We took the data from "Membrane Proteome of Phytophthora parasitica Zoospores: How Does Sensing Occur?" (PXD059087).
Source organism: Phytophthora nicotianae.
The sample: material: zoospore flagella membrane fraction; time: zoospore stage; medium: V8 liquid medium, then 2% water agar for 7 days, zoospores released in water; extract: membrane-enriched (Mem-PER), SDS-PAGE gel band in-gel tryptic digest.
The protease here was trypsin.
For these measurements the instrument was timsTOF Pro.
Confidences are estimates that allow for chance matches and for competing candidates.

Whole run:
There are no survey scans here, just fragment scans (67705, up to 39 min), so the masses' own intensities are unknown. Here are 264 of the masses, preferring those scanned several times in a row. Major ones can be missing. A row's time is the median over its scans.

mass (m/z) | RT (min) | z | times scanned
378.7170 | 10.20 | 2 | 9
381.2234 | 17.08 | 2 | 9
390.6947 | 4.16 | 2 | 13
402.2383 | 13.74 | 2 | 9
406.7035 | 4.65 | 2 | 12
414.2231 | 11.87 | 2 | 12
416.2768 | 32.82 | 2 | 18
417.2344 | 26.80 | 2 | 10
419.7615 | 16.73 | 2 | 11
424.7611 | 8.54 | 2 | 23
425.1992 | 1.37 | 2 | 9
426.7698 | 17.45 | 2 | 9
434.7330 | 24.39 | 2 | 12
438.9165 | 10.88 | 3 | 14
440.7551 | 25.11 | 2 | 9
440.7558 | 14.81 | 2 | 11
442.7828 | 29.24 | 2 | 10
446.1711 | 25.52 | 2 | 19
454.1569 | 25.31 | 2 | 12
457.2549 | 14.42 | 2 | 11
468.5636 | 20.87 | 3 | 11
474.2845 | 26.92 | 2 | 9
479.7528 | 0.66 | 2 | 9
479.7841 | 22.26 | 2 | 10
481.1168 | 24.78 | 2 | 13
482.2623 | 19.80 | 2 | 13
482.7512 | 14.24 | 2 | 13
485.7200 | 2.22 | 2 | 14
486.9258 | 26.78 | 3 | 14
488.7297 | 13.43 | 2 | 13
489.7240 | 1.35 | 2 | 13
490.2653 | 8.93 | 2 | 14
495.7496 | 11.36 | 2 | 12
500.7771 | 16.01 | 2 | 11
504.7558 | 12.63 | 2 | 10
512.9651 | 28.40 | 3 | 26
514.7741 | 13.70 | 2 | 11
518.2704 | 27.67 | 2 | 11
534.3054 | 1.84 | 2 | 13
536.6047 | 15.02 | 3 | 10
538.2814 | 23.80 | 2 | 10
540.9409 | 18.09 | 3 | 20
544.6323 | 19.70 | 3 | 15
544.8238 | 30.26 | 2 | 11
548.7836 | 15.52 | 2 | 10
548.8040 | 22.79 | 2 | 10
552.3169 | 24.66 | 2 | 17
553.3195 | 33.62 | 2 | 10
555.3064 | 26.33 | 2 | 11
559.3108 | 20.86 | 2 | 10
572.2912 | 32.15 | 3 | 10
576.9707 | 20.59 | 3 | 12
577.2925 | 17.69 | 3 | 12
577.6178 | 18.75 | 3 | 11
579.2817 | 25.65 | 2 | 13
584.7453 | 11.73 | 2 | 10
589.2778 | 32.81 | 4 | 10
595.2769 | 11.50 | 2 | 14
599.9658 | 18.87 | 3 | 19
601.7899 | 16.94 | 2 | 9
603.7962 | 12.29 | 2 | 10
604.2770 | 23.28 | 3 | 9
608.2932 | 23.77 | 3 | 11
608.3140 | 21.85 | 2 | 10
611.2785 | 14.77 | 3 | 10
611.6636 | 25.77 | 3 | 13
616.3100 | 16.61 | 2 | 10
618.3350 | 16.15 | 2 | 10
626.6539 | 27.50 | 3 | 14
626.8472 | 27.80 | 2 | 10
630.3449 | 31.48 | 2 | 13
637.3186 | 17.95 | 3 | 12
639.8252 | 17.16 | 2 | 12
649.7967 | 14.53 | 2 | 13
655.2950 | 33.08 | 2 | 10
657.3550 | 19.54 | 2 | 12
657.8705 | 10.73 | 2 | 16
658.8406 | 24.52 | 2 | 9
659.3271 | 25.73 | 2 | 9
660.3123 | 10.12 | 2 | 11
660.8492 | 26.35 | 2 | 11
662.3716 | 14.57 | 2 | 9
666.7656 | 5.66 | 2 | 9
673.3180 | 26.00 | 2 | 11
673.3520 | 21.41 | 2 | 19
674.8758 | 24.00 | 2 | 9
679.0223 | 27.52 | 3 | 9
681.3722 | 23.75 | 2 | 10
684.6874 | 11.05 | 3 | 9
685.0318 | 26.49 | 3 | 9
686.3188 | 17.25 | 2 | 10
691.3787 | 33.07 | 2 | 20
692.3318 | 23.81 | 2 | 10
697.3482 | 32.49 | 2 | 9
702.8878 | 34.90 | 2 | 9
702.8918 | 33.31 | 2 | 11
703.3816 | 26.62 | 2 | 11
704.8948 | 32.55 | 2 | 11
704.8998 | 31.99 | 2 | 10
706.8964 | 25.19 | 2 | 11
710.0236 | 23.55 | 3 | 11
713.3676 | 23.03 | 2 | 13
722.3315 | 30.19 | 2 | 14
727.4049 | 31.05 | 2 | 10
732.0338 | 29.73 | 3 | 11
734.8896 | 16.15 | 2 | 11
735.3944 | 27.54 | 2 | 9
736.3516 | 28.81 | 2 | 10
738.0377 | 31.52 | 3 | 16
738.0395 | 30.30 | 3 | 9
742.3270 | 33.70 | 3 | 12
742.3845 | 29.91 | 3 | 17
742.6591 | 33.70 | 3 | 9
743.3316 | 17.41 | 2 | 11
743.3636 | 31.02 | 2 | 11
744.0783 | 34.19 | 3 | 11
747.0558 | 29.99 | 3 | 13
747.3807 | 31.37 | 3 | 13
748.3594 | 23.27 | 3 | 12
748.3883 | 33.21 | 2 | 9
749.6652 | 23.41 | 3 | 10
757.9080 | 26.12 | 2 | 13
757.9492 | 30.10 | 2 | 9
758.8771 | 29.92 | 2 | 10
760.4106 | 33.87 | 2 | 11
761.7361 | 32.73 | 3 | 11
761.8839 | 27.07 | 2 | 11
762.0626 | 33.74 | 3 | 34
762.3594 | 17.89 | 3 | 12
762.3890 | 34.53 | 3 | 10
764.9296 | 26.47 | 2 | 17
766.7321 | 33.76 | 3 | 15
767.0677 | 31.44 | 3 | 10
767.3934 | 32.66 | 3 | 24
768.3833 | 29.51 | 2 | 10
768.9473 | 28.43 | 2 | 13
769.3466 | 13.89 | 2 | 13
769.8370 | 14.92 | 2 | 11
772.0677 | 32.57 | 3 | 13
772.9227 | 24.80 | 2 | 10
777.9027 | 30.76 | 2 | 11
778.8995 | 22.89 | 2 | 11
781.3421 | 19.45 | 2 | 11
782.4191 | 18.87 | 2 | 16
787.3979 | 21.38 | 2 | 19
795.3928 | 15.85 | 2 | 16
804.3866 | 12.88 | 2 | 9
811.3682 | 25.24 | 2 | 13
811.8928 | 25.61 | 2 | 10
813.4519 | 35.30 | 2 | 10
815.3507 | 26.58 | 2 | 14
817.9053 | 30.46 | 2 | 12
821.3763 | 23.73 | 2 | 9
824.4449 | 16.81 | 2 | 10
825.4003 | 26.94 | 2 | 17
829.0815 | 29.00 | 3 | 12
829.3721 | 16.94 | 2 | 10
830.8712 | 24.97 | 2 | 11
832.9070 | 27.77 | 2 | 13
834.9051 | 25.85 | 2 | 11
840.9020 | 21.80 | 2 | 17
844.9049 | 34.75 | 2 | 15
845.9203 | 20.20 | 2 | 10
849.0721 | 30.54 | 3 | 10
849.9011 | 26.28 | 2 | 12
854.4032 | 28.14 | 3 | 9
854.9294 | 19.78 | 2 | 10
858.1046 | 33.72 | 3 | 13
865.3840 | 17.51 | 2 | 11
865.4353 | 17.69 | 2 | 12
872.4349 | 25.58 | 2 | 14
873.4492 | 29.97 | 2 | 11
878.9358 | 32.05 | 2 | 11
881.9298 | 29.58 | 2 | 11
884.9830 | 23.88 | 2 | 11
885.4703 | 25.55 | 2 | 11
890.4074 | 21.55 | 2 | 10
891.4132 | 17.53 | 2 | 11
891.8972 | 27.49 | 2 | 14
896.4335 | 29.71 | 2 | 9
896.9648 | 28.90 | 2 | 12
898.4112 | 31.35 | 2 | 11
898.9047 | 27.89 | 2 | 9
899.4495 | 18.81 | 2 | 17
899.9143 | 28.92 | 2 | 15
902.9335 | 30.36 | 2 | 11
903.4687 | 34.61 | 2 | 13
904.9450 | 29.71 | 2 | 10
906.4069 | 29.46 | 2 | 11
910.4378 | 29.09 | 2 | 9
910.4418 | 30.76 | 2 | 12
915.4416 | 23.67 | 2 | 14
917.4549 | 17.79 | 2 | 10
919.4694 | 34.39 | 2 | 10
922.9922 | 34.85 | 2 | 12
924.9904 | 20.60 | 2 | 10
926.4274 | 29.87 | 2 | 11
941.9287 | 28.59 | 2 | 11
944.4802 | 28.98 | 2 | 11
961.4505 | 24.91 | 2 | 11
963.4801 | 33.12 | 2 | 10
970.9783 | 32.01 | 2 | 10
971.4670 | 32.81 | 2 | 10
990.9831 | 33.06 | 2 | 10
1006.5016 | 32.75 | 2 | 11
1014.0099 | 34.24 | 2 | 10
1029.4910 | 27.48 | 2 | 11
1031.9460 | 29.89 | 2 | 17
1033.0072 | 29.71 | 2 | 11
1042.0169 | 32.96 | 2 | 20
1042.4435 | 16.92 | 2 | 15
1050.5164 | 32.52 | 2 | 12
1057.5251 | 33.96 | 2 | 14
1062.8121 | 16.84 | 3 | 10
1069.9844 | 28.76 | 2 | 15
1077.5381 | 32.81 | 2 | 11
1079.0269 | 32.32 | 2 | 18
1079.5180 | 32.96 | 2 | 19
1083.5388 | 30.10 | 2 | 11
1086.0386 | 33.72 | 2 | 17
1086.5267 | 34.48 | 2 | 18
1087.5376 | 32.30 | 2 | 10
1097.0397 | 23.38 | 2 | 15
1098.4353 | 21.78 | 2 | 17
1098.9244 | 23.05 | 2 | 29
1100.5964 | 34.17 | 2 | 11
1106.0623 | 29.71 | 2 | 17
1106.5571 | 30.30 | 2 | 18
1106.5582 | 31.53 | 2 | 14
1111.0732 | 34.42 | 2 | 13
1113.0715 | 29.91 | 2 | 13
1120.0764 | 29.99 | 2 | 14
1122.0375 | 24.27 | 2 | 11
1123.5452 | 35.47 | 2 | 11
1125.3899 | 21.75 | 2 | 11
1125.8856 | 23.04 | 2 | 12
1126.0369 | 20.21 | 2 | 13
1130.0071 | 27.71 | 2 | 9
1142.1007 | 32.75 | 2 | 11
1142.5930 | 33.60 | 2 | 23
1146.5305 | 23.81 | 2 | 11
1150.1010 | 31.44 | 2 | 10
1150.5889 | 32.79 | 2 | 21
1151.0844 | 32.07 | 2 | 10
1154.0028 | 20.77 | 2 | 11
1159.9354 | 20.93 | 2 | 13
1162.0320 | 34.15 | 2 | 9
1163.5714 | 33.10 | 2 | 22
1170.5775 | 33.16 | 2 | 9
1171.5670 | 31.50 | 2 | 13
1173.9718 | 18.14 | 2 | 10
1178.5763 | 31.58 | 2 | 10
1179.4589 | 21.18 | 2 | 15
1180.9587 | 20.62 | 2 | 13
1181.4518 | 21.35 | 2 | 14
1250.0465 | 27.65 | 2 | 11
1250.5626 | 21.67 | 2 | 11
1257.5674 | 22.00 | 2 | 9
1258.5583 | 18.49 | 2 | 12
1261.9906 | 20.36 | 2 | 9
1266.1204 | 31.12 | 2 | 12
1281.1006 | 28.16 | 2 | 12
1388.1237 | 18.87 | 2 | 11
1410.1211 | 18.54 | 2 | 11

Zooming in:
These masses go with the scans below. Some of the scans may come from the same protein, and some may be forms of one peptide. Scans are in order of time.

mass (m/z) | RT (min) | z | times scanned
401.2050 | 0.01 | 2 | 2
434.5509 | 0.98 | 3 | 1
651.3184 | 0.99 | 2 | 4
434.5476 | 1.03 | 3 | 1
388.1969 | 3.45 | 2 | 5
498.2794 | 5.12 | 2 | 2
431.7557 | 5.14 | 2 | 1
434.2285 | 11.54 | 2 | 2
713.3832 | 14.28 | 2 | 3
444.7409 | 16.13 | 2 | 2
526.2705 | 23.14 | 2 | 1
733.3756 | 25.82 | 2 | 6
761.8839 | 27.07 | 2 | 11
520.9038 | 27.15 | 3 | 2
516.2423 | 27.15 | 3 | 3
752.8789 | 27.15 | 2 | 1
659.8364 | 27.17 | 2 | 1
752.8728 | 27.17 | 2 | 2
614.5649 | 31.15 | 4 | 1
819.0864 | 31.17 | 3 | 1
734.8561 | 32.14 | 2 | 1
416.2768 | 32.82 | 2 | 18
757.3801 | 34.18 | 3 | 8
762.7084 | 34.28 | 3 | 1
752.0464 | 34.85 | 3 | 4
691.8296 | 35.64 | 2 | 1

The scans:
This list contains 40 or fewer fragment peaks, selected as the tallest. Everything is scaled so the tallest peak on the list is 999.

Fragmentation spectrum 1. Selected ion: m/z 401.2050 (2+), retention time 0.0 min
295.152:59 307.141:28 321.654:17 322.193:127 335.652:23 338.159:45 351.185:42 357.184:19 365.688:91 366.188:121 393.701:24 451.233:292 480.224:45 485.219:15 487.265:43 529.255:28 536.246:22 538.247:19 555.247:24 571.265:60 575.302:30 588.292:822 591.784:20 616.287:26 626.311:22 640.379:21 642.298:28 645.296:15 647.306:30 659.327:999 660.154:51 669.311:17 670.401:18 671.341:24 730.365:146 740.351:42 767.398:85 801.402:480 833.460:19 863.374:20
Call: AAAHEFR (prob. 99%)
Source protein: Annexin (Annexin) Family (AM587_10006581, A0A0W8DM90)
Fragment annotation:
321.654	y5-17^2
322.193	y2
365.688	y6^2
451.233	y3
480.224	b5
485.219	internal AHEF
571.265	y4-17
588.292	y4
642.298	y5-17
659.327	y5
730.365	y6
801.402	precursor

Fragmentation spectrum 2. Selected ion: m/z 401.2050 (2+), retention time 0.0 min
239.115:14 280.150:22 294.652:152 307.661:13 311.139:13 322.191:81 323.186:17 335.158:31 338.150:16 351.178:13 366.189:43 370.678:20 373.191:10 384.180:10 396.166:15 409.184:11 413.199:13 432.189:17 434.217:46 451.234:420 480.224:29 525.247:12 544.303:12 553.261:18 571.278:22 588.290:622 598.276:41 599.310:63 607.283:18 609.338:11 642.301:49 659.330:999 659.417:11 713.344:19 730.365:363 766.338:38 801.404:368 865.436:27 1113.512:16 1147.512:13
Same precursor as scan 1 and at about the same time. The peaks in common include scan 1's b5, y2, y3, y4, y5 and y6.
Call: AAAHEFR (prob. 99%)
Source protein: Annexin (Annexin) Family (AM587_10006581, A0A0W8DM90)
Fragment annotation:
294.652	y4^2
322.191	y2
323.186	a4
338.150	internal AHE
351.178	b4
409.184	internal AAHE
451.234	y3
480.224	b5
588.290	y4
642.301	y5-17
659.330	y5
713.344	y6-17
730.365	y6
801.404	precursor

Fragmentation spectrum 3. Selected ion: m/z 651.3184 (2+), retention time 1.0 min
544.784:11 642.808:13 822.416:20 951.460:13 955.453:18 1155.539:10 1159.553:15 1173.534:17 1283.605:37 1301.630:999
Compared with scan 1, this peptide measures about 500.23 Da heavier. Shifted by that mass: scan 1's y2 to 822.416 (y7 here), y3 to 951.460 (y8 here), y5 to 1159.553 (y10 here).
Call: AAAHEFRGDAEK (prob. 90%)
Source protein: Annexin (Annexin) Family (AM587_10006581, A0A0W8DM90)
Fragment annotation:
642.808	precursor-17^2
822.416	y7
951.460	y8
955.453	b9
1155.539	b11
1159.553	y10
1301.630	precursor

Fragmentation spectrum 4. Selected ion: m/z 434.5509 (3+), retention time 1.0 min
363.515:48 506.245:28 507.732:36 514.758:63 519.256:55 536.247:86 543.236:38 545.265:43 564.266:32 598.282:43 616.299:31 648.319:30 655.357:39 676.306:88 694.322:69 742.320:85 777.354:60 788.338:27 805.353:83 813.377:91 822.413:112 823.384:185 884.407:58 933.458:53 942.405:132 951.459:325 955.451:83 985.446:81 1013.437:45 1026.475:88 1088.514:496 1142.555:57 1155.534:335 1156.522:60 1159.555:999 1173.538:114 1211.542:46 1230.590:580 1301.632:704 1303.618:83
Same neutral mass as scan 3, in a different charge state and at about the same time. Shared peaks include that scan's b9, b11, y7, y8 and y10.
Call: AAAHEFRGDAEK (prob. 99%)
Source protein: Annexin (Annexin) Family (AM587_10006581, A0A0W8DM90)
Fragment annotation:
536.247	y9-17^2
822.413	y7
823.384	b8-17
933.458	y8-18
951.459	y8
955.451	b9
1026.475	b10
1088.514	y9
1155.534	b11
1159.555	y10
1230.590	y11
1301.632	precursor

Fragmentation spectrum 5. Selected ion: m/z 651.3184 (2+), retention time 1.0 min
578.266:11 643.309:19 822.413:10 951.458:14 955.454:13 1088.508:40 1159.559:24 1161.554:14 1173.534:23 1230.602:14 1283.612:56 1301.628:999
Same precursor as scan 3 and at about the same time. Shared peaks include that scan's b9, y7, y8 and y10.
Call: AAAHEFRGDAEK (prob. 90%)
Source protein: Annexin (Annexin) Family (AM587_10006581, A0A0W8DM90)
Fragment annotation:
578.266	b11^2
822.413	y7
951.458	y8
955.454	b9
1088.508	y9
1159.559	y10
1230.602	y11
1301.628	precursor

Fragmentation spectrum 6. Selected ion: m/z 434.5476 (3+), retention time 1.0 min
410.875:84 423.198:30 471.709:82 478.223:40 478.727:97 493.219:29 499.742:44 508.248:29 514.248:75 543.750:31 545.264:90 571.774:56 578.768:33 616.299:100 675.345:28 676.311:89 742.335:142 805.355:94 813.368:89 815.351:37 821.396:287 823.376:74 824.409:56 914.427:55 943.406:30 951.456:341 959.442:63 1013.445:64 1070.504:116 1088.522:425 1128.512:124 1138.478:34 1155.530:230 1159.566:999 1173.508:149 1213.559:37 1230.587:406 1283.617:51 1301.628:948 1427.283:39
Same neutral mass as scan 3, at another charge and at about the same time. Shared peaks include scan 3's b11, y8 and y10.
Call: AAAHEFRGDAEK (prob. 99%)
Source protein: Annexin (Annexin) Family (AM587_10006581, A0A0W8DM90)
Fragment annotation:
478.223	b9^2
571.774	y10-17^2
675.345	y6
823.376	b8-17
951.456	y8
1070.504	y9-18
1088.522	y9
1138.478	b11-17
1155.530	b11
1159.566	y10
1213.559	y11-17
1230.587	y11
1301.628	precursor

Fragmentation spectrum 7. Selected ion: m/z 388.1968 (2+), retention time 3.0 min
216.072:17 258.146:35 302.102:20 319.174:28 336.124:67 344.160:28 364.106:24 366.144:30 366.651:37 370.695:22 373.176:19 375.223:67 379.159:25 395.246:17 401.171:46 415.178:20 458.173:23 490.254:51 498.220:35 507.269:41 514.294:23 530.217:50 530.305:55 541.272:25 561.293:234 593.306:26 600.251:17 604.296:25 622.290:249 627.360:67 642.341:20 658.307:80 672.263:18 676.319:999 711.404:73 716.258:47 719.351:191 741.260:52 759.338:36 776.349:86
Call: VDADVEK (prob. 95%)
Source protein: Annexin (Annexin) Family (AM587_10006581, A0A0W8DM90)
Fragment annotation:
258.146	a3
302.102	internal DAD
373.176	a4
375.223	y3
401.171	b4
490.254	y4
561.293	y5
658.307	y6-18
676.319	y6

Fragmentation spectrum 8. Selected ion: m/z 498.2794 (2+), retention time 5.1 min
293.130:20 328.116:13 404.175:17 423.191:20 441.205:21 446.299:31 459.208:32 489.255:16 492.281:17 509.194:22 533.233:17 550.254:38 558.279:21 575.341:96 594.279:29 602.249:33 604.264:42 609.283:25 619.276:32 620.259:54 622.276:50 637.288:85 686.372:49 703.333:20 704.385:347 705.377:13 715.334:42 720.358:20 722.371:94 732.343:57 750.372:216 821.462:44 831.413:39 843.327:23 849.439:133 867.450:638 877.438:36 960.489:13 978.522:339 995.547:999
Call: KYEESLVK (prob. 99%)
Source protein: Annexin (Annexin) Family (AM587_10006581, A0A0W8DM90)
Fragment annotation:
446.299	y4
459.208	internal EESL
509.194	internal YEES
550.254	b4
575.341	y5
619.276	b5-18
620.259	b5-17
637.288	b5
686.372	y6-18
704.385	y6
722.371	a6
750.372	b6
849.439	b7
867.450	y7
995.547	precursor

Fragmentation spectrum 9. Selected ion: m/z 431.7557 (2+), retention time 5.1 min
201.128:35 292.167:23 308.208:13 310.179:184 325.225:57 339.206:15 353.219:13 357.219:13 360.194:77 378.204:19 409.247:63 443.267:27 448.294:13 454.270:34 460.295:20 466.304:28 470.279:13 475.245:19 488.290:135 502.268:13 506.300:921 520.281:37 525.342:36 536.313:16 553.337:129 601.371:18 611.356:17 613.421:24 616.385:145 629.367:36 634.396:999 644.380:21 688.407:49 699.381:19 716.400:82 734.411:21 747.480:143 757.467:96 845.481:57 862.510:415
Call: DIKPVYK (prob. 99%)
Source protein: Annexin (Annexin) Family (AM587_10006581, A0A0W8DM90)
Fragment annotation:
292.167	y2-18
310.179	y2
325.225	internal KPV
339.206	b3-18
357.219	b3
360.194	internal PVY
409.247	y3
454.270	b4
488.290	y4-18
506.300	y4
525.342	a5
536.313	b5-17
553.337	b5
634.396	y5
688.407	a6
699.381	b6-17
716.400	b6
747.480	y6
862.510	precursor

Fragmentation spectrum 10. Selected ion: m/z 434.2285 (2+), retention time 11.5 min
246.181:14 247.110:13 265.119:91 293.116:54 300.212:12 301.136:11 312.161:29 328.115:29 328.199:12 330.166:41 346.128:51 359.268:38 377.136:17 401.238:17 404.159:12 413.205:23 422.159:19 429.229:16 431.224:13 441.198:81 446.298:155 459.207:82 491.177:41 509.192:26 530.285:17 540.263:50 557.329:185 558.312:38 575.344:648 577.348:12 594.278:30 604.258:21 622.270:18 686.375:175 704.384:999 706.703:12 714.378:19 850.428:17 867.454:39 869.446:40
Against scan 8, this peptide measures about 128.10 Da lighter. Recurring here: that scan's y4, y5 and y6. Shifted by that mass: scan 8's b4 to 422.159 (b3 here), b5 to 509.192 (b4 here), b6 to 622.270 (b5 here).
Call: YEESLVK (prob. 99%)
Source protein: Annexin (Annexin) Family (AM587_10006581, A0A0W8DM90)
Fragment annotation:
246.181	y2
265.119	a2
293.116	b2
328.115	internal EES-18
330.166	internal ESL
346.128	internal EES
359.268	y3
422.159	b3
446.298	y4
491.177	b4-18
509.192	b4
557.329	y5-18
558.312	y5-17
575.344	y5
594.278	a5
604.258	b5-18
622.270	b5
686.375	y6-18
704.384	y6
867.454	precursor

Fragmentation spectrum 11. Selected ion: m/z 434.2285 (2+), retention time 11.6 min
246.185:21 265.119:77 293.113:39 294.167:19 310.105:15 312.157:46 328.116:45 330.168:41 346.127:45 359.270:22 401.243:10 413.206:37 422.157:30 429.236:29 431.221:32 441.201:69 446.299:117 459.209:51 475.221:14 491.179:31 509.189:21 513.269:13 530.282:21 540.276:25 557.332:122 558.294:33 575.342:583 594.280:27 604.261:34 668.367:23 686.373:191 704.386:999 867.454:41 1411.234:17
Same precursor as scan 10 and at about the same time. Recurring here: that scan's b2, b3, b4, y2, y3, y4, y5 and y6.
Call: YEESLVK (prob. 99%)
Source protein: Annexin (Annexin) Family (AM587_10006581, A0A0W8DM90)
Fragment annotation:
246.185	y2
265.119	a2
293.113	b2
312.157	internal ESL-18
328.116	internal EES-18
330.168	internal ESL
346.127	internal EES
359.270	y3
422.157	b3
429.236	internal ESLV
446.299	y4
459.209	internal EESL
491.179	b4-18
509.189	b4
557.332	y5-18
575.342	y5
604.261	b5-18
686.373	y6-18
704.386	y6
867.454	precursor

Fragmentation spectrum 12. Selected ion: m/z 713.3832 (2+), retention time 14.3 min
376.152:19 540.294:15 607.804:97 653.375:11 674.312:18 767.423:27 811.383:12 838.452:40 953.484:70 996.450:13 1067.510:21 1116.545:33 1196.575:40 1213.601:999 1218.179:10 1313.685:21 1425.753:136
Call: LVPYDANIHNAAK (prob. 99%)
Source protein: Annexin (Annexin) Family (AM587_10006581, A0A0W8DM90)
Fragment annotation:
376.152	internal PYD
540.294	y5
653.375	y6
767.423	y7
838.452	y8
953.484	y9
1116.545	y10
1196.575	y11-17
1213.601	y11
1425.753	precursor

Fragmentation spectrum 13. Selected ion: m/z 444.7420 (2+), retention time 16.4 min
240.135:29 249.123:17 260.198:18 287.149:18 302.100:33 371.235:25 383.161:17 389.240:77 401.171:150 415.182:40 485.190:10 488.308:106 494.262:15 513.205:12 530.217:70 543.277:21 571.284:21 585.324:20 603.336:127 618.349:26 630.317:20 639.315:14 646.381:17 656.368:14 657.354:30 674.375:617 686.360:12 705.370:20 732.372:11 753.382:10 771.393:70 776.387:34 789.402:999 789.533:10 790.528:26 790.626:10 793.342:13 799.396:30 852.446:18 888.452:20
Compared with scan 7, this peptide measures about 113.09 Da heavier. The peaks in common include scan 7's b4. Shifted by that mass: that scan's y3 to 488.308 (y4 here), y4 to 603.336 (y5 here), y5 to 674.375 (y6 here), y6 to 789.402 (y7 here).
Call: VDADVEKL (prob. 99%)
Source protein: Annexin (Annexin) Family (AM587_10006581, A0A0W8DM90)
Fragment annotation:
260.198	y2
302.100	internal DAD
371.235	y3-18
383.161	b4-18
389.240	y3
401.171	b4
415.182	internal ADVE
488.308	y4
585.324	y5-18
603.336	y5
656.368	y6-18
657.354	y6-17
674.375	y6
771.393	y7-18
789.402	y7

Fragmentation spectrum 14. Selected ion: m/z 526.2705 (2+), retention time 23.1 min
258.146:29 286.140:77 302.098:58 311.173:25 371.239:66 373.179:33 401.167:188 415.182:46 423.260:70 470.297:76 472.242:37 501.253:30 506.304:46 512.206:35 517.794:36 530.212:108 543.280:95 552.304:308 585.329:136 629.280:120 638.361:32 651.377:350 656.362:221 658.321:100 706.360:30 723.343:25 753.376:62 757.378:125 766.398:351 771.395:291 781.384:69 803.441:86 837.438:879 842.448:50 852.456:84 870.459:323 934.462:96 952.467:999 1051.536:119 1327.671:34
Against scan 13, this peptide measures about 163.06 Da heavier. Recurring here: that scan's b4. Moved by the same mass: scan 13's y2 to 423.260 (y3 here), y3 to 552.304 (y4 here), y4 to 651.377 (y5 here), y5 to 766.398 (y6 here), y6 to 837.438 (y7 here).
Call: VDADVEKLY (prob. 99%)
Source protein: Annexin (Annexin) Family (AM587_10006581, A0A0W8DM90)
Fragment annotation:
258.146	a3
286.140	b3
302.098	internal DAD
401.167	b4
415.182	internal ADVE
423.260	y3
470.297	internal VEKL
472.242	internal DVEK
552.304	y4
629.280	b6
651.377	y5
757.378	b7
766.398	y6
837.438	y7
852.456	b8-18
870.459	b8
934.462	y8-18
952.467	y8
1051.536	precursor

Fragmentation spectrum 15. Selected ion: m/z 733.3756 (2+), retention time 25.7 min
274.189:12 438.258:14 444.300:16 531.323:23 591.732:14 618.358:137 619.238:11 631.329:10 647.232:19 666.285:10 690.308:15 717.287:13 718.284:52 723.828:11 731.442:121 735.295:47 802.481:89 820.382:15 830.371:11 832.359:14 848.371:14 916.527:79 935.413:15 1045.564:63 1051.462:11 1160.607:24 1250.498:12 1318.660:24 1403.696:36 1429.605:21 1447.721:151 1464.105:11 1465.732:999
Call: FGTDENALSSAVVR (prob. 99%)
Source protein: Annexin (Annexin) Family (AM587_10006581, A0A0W8DM90)
Fragment annotation:
274.189	y2
444.300	y4
531.323	y5
618.358	y6
631.329	y12^2
647.232	b6-17
717.287	b7-18
731.442	y7
735.295	b7
802.481	y8
820.382	a8
830.371	b8-18
848.371	b8
916.527	y9
935.413	b9
1045.564	y10
1160.607	y11
1318.660	y13
1465.732	precursor

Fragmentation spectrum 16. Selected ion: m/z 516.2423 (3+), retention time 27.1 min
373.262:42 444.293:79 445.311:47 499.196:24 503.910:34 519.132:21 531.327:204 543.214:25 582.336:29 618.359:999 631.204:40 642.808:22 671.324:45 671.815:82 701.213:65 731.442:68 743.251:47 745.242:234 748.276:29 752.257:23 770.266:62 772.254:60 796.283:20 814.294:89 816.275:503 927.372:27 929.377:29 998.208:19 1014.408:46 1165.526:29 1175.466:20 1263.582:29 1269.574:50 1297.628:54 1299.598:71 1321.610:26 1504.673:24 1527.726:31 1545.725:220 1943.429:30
Relative to scan 15, the neutral mass is about 80.97 Da heavier. The peaks in common include scan 15's y4, y5, y6 and y7. Shifted by that mass, divided by the ion's charge: scan 15's b7 to 816.275 (b8 here), y12^2 to 671.815 (y13^2 here).
Call: GFGTDENALSSAVVR, carrying an aluminium ion in place of three protons (+23.958 Da) at an undetermined site (prob. 90%)
Source protein: Annexin (Annexin) Family (AM587_10006581, A0A0W8DM90)
Fragment annotation:
373.262	y3
444.293	y4
531.327	y5
618.359	y6
631.204	b6
671.815	y13^2
731.442	y7
745.242	b7
816.275	b8

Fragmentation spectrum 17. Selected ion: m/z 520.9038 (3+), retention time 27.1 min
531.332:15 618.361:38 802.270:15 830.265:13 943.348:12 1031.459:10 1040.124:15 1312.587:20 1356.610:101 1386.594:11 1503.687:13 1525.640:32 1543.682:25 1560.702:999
Call: GFGTDENALSSAVVR + a calcium ion in place of two protons (+37.947 Da) (site open) (prob. 40%); else something unlisted (prob. 60%)
Source protein: Annexin (Annexin) Family (AM587_10006581, A0A0W8DM90), if the peptide is right
Fragment annotation:
531.332	y5
618.361	y6
802.270	a8
830.265	b8
943.348	b9
1356.610	y13
1386.594	b14
1503.687	y14
1560.702	precursor

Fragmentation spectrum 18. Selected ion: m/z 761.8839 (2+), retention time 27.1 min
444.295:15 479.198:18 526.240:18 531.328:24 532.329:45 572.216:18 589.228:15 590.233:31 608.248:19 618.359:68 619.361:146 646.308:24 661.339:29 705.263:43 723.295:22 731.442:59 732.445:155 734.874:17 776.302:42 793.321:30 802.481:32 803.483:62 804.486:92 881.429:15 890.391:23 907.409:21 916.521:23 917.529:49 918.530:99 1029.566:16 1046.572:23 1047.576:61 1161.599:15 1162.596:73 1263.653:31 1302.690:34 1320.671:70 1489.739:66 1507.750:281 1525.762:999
Against scan 16, the neutral mass is about 23.95 Da lighter. The peaks in common include scan 16's y4, y5, y6 and y7.
Call: GFGTDENALSSAVVR (prob. 90%)
Source protein: Annexin (Annexin) Family (AM587_10006581, A0A0W8DM90)
Fragment annotation:
444.295	y4
531.328	y5
589.228	b6-18
618.359	y6
731.442	y7
802.481	y8
916.521	y9

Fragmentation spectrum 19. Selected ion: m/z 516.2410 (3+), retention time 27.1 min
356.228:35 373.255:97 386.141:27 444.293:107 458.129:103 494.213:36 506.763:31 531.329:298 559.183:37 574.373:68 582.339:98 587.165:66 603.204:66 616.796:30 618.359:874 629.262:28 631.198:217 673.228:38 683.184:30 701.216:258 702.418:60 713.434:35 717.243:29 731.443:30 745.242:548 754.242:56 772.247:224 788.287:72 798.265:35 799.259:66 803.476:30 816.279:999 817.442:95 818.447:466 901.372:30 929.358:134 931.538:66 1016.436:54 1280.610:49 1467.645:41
Same precursor as scan 16 and at about the same time. The peaks in common include scan 16's b6, b7, b8, y3, y4, y5, y6 and y7.
Call: GFGTDENALSSAVVR with an aluminium ion in place of three protons (+23.958 Da) (unlocalised) (prob. 90%)
Source protein: Annexin (Annexin) Family (AM587_10006581, A0A0W8DM90)
Fragment annotation:
356.228	y3-17
373.255	y3
444.293	y4
531.329	y5
603.204	a6
618.359	y6
631.198	b6
713.434	y7-18
717.243	a7
731.443	y7
745.242	b7
788.287	a8
798.265	b8-18
799.259	b8-17
816.279	b8
901.372	a9
929.358	b9

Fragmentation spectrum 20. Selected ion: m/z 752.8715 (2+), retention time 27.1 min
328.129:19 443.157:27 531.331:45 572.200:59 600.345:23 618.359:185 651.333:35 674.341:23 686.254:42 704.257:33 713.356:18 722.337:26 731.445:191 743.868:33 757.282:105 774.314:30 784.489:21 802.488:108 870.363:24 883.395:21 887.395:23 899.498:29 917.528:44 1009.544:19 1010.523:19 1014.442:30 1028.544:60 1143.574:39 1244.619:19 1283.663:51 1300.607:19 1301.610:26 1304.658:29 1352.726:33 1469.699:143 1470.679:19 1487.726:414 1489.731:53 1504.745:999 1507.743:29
Call: GFGT[Dehydrated]DENALSSAVVR (prob. 30%); else GFGTD[Dehydrated]ENALSSAVVR (prob. 5%); else something unlisted (prob. 65%)
Source protein: Annexin (Annexin) Family (AM587_10006581, A0A0W8DM90), if the peptide is right
Fragment annotation (top candidate):
531.331	y5
600.345	y6-18
618.359	y6
686.254	b7-17
731.445	y7
743.868	precursor-18^2
757.282	b8-17
774.314	b8
784.489	y8-18
802.488	y8
870.363	b9-17
887.395	b9
899.498	y9-17
1028.544	y10-17
1143.574	y11-17
1504.745	precursor

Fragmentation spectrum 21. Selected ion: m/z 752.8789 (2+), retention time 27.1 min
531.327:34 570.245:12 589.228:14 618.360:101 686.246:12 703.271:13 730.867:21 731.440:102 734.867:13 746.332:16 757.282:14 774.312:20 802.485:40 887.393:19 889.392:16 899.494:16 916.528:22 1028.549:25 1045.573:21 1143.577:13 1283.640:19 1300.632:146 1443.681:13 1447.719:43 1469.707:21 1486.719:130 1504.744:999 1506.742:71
Call: GFGT[Dehydrated]DENALSSAVVR (prob. 50%); else GFGTD[Dehydrated]ENALSSAVVR (prob. 40%); else something unlisted (prob. 10%)
Source protein: Annexin (Annexin) Family (AM587_10006581, A0A0W8DM90)
Fragment annotation (top candidate):
531.327	y5
589.228	b6
618.360	y6
686.246	b7-17
703.271	b7
731.440	y7
757.282	b8-17
774.312	b8
802.485	y8
887.393	b9
899.494	y9-17
916.528	y9
1028.549	y10-17
1045.573	y10
1143.577	y11-17
1283.640	y13-17
1300.632	y13
1447.719	y14
1504.744	precursor

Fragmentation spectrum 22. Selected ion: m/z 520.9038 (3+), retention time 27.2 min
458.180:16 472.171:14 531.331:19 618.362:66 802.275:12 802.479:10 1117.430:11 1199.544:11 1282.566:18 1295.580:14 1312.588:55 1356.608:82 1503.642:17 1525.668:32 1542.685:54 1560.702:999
Call: GFGTDENALSSAVVR with a calcium ion in place of two protons (+37.947 Da) (unlocalised) (prob. 40%); else something unlisted (prob. 60%)
Source protein: Annexin (Annexin) Family (AM587_10006581, A0A0W8DM90), if the peptide is right
Fragment annotation:
531.331	y5
618.362	y6
802.479	y8
1117.430	b11
1282.566	y12-17
1356.608	y13
1560.702	precursor

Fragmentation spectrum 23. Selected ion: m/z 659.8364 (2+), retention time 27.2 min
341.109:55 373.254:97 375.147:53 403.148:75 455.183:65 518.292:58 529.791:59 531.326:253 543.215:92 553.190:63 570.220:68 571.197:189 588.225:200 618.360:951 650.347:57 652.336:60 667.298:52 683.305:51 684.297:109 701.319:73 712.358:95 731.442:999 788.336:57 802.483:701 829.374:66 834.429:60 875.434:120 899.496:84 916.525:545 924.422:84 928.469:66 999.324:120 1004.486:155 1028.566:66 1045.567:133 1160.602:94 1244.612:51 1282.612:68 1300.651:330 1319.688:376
Against scan 15, this peptide measures about 147.08 Da lighter. Recurring here: that scan's y5, y6, y7, y8, y9, y10 and y11. Moved by the same mass: that scan's b7 to 588.225 (b6 here), b9 to 788.336 (b8 here).
Call: GTDENALSSAVVR (prob. 99%)
Source protein: Annexin (Annexin) Family (AM587_10006581, A0A0W8DM90)
Fragment annotation:
373.254	y3
403.148	b4
531.326	y5
570.220	b6-18
571.197	b6-17
588.225	b6
618.360	y6
683.305	b7-18
684.297	b7-17
701.319	b7
731.442	y7
788.336	b8
802.483	y8
899.496	y9-17
916.525	y9
1045.567	y10
1160.602	y11
1244.612	y12-17

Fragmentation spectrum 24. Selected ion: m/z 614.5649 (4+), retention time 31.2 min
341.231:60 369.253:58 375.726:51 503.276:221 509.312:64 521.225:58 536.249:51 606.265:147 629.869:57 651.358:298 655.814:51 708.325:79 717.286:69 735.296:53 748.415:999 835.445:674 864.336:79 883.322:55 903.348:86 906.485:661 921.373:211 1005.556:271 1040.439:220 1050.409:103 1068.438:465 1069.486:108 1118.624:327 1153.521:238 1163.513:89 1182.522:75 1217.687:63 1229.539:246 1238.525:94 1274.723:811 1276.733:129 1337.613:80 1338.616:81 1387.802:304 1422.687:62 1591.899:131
Call: GKM[Oxidation]GTDEEGFIGVLVASPPEHLR (prob. 99%)
Source protein: Annexin (Annexin) Family (AM587_10006581, A0A0W8DM90)
Fragment annotation:
369.253	internal GVLV
503.276	y9^2
606.265	b6
651.358	y5
717.286	b7-18
735.296	b7
748.415	y6
835.445	y7
864.336	b8
903.348	b9-18
906.485	y8
921.373	b9
1005.556	y9
1040.439	a10
1050.409	b10-18
1068.438	b10
1118.624	y10
1163.513	b11-18
1217.687	y11
1238.525	b12
1274.723	y12
1337.613	b13
1338.616	b13 iso1
1387.802	y13
1591.899	y15

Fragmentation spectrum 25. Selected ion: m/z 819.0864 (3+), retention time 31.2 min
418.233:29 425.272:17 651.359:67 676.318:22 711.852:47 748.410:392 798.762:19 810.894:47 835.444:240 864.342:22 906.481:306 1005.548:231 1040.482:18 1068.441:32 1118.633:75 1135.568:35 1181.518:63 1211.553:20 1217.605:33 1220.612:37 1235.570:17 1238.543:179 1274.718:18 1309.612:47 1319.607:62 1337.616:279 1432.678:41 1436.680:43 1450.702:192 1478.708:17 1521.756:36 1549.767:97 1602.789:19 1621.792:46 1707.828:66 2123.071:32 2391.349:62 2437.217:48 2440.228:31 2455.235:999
The same neutral mass as scan 24, in a different charge state and at about the same time. The peaks in common include scan 24's b13, y5, y6, y7, y8, y9, y10 and y12.
Call: GKM[Oxidation]GTDEEGFIGVLVASPPEHLR (prob. 99%)
Source protein: Annexin (Annexin) Family (AM587_10006581, A0A0W8DM90)
Fragment annotation:
418.233	y7^2
651.359	y5
748.410	y6
810.894	b16^2
835.444	y7
864.342	b8
906.481	y8
1005.548	y9
1068.441	b10
1118.633	y10
1135.568	y21^2
1181.518	b11
1238.543	b12
1274.718	y12
1309.612	a13
1319.607	b13-18
1337.616	b13
1432.678	b14-18
1450.702	b14
1521.756	a15
1549.767	b15
1602.789	b16-18
1707.828	b17
2123.071	y20
2455.235	precursor

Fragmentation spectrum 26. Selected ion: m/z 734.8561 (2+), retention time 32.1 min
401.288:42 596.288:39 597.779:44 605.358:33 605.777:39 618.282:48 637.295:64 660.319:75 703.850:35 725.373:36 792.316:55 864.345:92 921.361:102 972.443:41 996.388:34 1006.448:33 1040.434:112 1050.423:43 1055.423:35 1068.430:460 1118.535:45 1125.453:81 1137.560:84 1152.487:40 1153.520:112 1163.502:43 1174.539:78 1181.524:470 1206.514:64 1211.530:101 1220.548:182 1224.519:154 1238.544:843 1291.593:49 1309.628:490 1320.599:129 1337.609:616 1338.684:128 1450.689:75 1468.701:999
Relative to scan 24, this peptide measures about 986.53 Da lighter. Recurring here: that scan's b8, b9, b10, b12 and b13. Shifted by that mass: that scan's y15 to 605.358 (y6 here).
Call: GKM[Oxidation]GTDEEGFIGVL (prob. 90%)
Source protein: Annexin (Annexin) Family (AM587_10006581, A0A0W8DM90)
Fragment annotation:
605.358	y6
864.345	b8
921.361	b9
1040.434	a10
1050.423	b10-18
1068.430	b10
1118.535	y11-18
1153.520	a11
1163.502	b11-18
1174.539	b12-64
1181.524	b11
1220.548	b12-18
1238.544	b12
1320.599	b13-17
1337.609	b13
1468.701	precursor

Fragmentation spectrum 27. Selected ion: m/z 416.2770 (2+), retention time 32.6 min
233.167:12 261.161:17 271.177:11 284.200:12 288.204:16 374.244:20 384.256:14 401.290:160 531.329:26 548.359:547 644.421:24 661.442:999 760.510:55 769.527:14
Call: AVLFLIR (prob. 99%)
Source protein: Annexin (Annexin) Family (AM587_10006581, A0A0W8DM90)
Fragment annotation:
233.167	internal LF-28
261.161	internal LF
271.177	y2-17
284.200	b3
288.204	y2
374.244	internal LFL
401.290	y3
531.329	y4-17
548.359	y4
644.421	y5-17
661.442	y5
760.510	y6

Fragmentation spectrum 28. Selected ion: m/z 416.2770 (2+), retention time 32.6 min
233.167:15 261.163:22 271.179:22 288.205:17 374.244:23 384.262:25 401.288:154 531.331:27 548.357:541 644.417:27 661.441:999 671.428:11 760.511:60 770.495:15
Same precursor as scan 27 and at about the same time. Shared peaks include scan 27's y2, y3, y4, y5 and y6.
Call: AVLFLIR (prob. 99%)
Source protein: Annexin (Annexin) Family (AM587_10006581, A0A0W8DM90)
Fragment annotation:
233.167	internal LF-28
261.163	internal LF
271.179	y2-17
288.205	y2
374.244	internal LFL
384.262	y3-17
401.288	y3
531.331	y4-17
548.357	y4
644.417	y5-17
661.441	y5
760.511	y6

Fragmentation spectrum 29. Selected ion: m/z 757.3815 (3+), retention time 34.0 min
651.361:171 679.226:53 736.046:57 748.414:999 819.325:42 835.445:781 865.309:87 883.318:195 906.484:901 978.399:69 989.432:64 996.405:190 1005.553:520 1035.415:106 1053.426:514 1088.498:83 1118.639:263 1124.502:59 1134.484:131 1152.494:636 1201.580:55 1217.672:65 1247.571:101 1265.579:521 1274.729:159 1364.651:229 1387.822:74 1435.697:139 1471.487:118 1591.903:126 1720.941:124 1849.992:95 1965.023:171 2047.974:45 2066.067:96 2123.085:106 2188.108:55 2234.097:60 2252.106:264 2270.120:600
Against scan 24, the neutral mass is about 185.11 Da lighter. The peaks in common include scan 24's y6, y7, y8, y9, y10, y12, y13 and y15. Shifted by that mass: that scan's b8 to 679.226 (b6 here), b10 to 883.318 (b8 here), b12 to 1053.426 (b10 here), b13 to 1152.494 (b11 here).
Call: M[Oxidation]GTDEEGFIGVLVASPPEHLR (prob. 99%)
Source protein: Annexin (Annexin) Family (AM587_10006581, A0A0W8DM90)
Fragment annotation:
651.361	y5
679.226	b6
736.046	precursor-64^3
748.414	y6
819.325	b8-64
835.445	y7
865.309	b8-18
883.318	b8
906.484	y8
978.399	b9-18
989.432	b10-64
996.405	b9
1005.553	y9
1035.415	b10-18
1053.426	b10
1088.498	b11-64
1118.639	y10
1124.502	a11
1134.484	b11-18
1152.494	b11
1201.580	b12-64
1247.571	b12-18
1265.579	b12
1274.729	y12
1364.651	b13
1387.822	y13
1435.697	b14
1591.903	y15
1720.941	y16
1849.992	y17
1965.023	y18
2066.067	y19
2123.085	y20
2270.120	precursor

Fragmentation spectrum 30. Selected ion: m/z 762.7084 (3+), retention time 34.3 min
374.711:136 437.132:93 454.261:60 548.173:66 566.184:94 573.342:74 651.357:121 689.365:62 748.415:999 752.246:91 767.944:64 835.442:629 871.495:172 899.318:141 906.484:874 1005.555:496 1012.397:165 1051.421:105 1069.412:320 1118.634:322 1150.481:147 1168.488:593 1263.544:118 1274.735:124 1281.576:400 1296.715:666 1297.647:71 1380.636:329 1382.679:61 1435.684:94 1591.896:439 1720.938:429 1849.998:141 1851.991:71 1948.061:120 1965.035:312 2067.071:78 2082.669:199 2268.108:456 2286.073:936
Compared with scan 29, the neutral mass is about 15.98 Da heavier. Shared peaks include that scan's y8, y9, y10, y12, y15, y16, y17 and y18. Moved by the same mass: scan 29's b8 to 899.318, b9 to 1012.397, b10 to 1069.412, b11 to 1168.488, b12 to 1281.576.
Call: M[Dioxidation]GTDEEGFIGVLVASPPEHLR (prob. 90%)
Source protein: Annexin (Annexin) Family (AM587_10006581, A0A0W8DM90)
Fragment annotation:
374.711	y6^2
437.132	b4
548.173	b5-18
566.184	b5
651.357	y5
689.365	y19^3
748.415	y6
752.246	b7
767.944	y14^2
835.442	y7
899.318	b8
906.484	y8
1005.555	y9
1012.397	b9
1051.421	b10-18
1069.412	b10
1118.634	y10
1150.481	b11-18
1168.488	b11
1263.544	b12-18
1274.735	y12
1281.576	b12
1380.636	b13
1591.896	y15
1720.938	y16
1849.998	y17
1965.035	y18

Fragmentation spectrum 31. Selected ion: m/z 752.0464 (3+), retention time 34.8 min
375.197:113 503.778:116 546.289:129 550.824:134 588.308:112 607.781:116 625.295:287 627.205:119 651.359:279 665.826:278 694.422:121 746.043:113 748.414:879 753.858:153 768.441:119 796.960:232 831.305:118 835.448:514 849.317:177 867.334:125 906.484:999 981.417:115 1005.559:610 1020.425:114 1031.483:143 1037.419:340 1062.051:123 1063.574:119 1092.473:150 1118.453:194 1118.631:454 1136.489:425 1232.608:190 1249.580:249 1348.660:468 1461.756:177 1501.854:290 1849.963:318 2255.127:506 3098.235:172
Relative to scan 29, the neutral mass is about 16.01 Da lighter. The peaks in common include scan 29's y5, y6, y7, y8, y9, y10 and y17. Moved by the same mass: that scan's b10 to 1037.419, b11 to 1136.489, b12 to 1249.580, b13 to 1348.660.
Call: MGTDEEGFIGVLVASPPEHLR (prob. 99%)
Source protein: Annexin (Annexin) Family (AM587_10006581, A0A0W8DM90)
Fragment annotation:
550.824	y10-18^2
651.359	y5
694.422	y13^2
746.043	precursor-18^3
748.414	y6
835.448	y7
849.317	b8-18
867.334	b8
906.484	y8
1005.559	y9
1031.483	b20-18^2
1037.419	b10
1062.051	y20^2
1118.631	y10
1136.489	b11
1249.580	b12
1348.660	b13
1849.963	y17

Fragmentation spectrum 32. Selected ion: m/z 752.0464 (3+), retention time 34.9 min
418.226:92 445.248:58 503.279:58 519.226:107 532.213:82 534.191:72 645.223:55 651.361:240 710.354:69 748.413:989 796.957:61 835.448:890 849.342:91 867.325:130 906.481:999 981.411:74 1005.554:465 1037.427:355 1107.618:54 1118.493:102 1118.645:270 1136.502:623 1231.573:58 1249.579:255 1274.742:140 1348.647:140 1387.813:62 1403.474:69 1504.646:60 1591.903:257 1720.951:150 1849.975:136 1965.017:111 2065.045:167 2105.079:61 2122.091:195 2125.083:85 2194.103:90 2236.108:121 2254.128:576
The same precursor as scan 31 and at about the same time. The peaks in common include scan 31's b13, y5, y6, y7, y8, y9, y10 and y17.
Call: MGTDEEGFIGVLVASPPEHLR (prob. 99%)
Source protein: Annexin (Annexin) Family (AM587_10006581, A0A0W8DM90)
Fragment annotation:
418.226	y7^2
503.279	y9^2
534.191	b5
645.223	b6-18
651.361	y5
748.413	y6
835.448	y7
867.325	b8
906.481	y8
1005.554	y9
1037.427	b10
1118.493	b11-18
1118.645	y10
1136.502	b11
1231.573	b12-18
1249.579	b12
1274.742	y12
1348.647	b13
1387.813	y13
1591.903	y15
1720.951	y16
1849.975	y17
1965.017	y18
2105.079	y20-18
2254.128	precursor

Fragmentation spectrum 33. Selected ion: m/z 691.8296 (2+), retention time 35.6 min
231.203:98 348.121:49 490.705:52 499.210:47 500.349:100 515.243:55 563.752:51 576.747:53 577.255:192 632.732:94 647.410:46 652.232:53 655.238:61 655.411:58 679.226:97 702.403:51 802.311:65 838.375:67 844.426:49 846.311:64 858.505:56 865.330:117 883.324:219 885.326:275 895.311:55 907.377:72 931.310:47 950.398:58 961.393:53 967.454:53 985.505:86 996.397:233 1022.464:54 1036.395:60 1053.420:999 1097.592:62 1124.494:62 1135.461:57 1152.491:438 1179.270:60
Relative to scan 29, this peptide measures about 887.48 Da lighter. The peaks in common include scan 29's b6, b8, b9, b10 and b11. Shifted by that mass: scan 29's y13 to 500.349 (y5 here).
Call: M[Oxidation]GTDEEGFIGVLV (prob. 99%)
Source protein: Annexin (Annexin) Family (AM587_10006581, A0A0W8DM90)
Fragment annotation:
500.349	y5
647.410	y6
679.226	b6
883.324	b8
996.397	b9
1053.420	b10
1124.494	a11
1152.491	b11

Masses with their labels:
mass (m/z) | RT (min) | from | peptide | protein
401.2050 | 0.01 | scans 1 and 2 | AAAHEFR | Annexin (Annexin) Family (A0A0W8DM90)
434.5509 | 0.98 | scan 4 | AAAHEFRGDAEK | Annexin (Annexin) Family (A0A0W8DM90)
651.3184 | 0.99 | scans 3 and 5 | AAAHEFRGDAEK | Annexin (Annexin) Family (A0A0W8DM90)
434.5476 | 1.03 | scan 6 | AAAHEFRGDAEK | Annexin (Annexin) Family (A0A0W8DM90)
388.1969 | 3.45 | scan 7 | VDADVEK | Annexin (Annexin) Family (A0A0W8DM90)
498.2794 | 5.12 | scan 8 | KYEESLVK | Annexin (Annexin) Family (A0A0W8DM90)
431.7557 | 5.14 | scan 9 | DIKPVYK | Annexin (Annexin) Family (A0A0W8DM90)
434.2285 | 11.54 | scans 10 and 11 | YEESLVK | Annexin (Annexin) Family (A0A0W8DM90)
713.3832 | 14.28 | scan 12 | LVPYDANIHNAAK | Annexin (Annexin) Family (A0A0W8DM90)
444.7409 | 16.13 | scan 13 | VDADVEKL | Annexin (Annexin) Family (A0A0W8DM90)
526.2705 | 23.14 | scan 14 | VDADVEKLY | Annexin (Annexin) Family (A0A0W8DM90)
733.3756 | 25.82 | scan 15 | FGTDENALSSAVVR | Annexin (Annexin) Family (A0A0W8DM90)
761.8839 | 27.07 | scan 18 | GFGTDENALSSAVVR | Annexin (Annexin) Family (A0A0W8DM90)
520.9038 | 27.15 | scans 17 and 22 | GFGTDENALSSAVVR and a calcium ion in place of two protons (+37.947 Da), position not fixed by the fragments (only a guess) | Annexin (Annexin) Family (A0A0W8DM90), if the peptide is right
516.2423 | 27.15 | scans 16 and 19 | GFGTDENALSSAVVR with an aluminium ion in place of three protons (+23.958 Da) (unlocalised) | Annexin (Annexin) Family (A0A0W8DM90)
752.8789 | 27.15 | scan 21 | GFGT[Dehydrated]DENALSSAVVR (site uncertain) | Annexin (Annexin) Family (A0A0W8DM90)
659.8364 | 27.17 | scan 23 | GTDENALSSAVVR | Annexin (Annexin) Family (A0A0W8DM90)
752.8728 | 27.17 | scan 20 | GFGT[Dehydrated]DENALSSAVVR (only a guess) | Annexin (Annexin) Family (A0A0W8DM90), if the peptide is right
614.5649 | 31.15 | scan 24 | GKM[Oxidation]GTDEEGFIGVLVASPPEHLR | Annexin (Annexin) Family (A0A0W8DM90)
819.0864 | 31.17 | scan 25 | GKM[Oxidation]GTDEEGFIGVLVASPPEHLR | Annexin (Annexin) Family (A0A0W8DM90)
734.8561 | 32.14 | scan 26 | GKM[Oxidation]GTDEEGFIGVL | Annexin (Annexin) Family (A0A0W8DM90)
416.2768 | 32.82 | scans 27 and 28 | AVLFLIR | Annexin (Annexin) Family (A0A0W8DM90)
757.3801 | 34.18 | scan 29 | M[Oxidation]GTDEEGFIGVLVASPPEHLR | Annexin (Annexin) Family (A0A0W8DM90)
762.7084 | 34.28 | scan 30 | M[Dioxidation]GTDEEGFIGVLVASPPEHLR | Annexin (Annexin) Family (A0A0W8DM90)
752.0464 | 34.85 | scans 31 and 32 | MGTDEEGFIGVLVASPPEHLR | Annexin (Annexin) Family (A0A0W8DM90)
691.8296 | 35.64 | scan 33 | M[Oxidation]GTDEEGFIGVLV | Annexin (Annexin) Family (A0A0W8DM90)

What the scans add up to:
- Scans 1, 2, 3, 4, 5, 6, 7, 8, 9, 10, 11, 12, 13, 14, 15, 16, 18, 19, 21, 23, 24, 25, 26, 27, 28, 29, 30, 31, 32 and 33: 17 peptides of Annexin (Annexin) Family (AM587_10006581, A0A0W8DM90). These scans cover residues 168-189, 194-216, 225-251, 270-284 and 291-297 of its 328 residues. Scans 17, 20 and 22 may belong here too.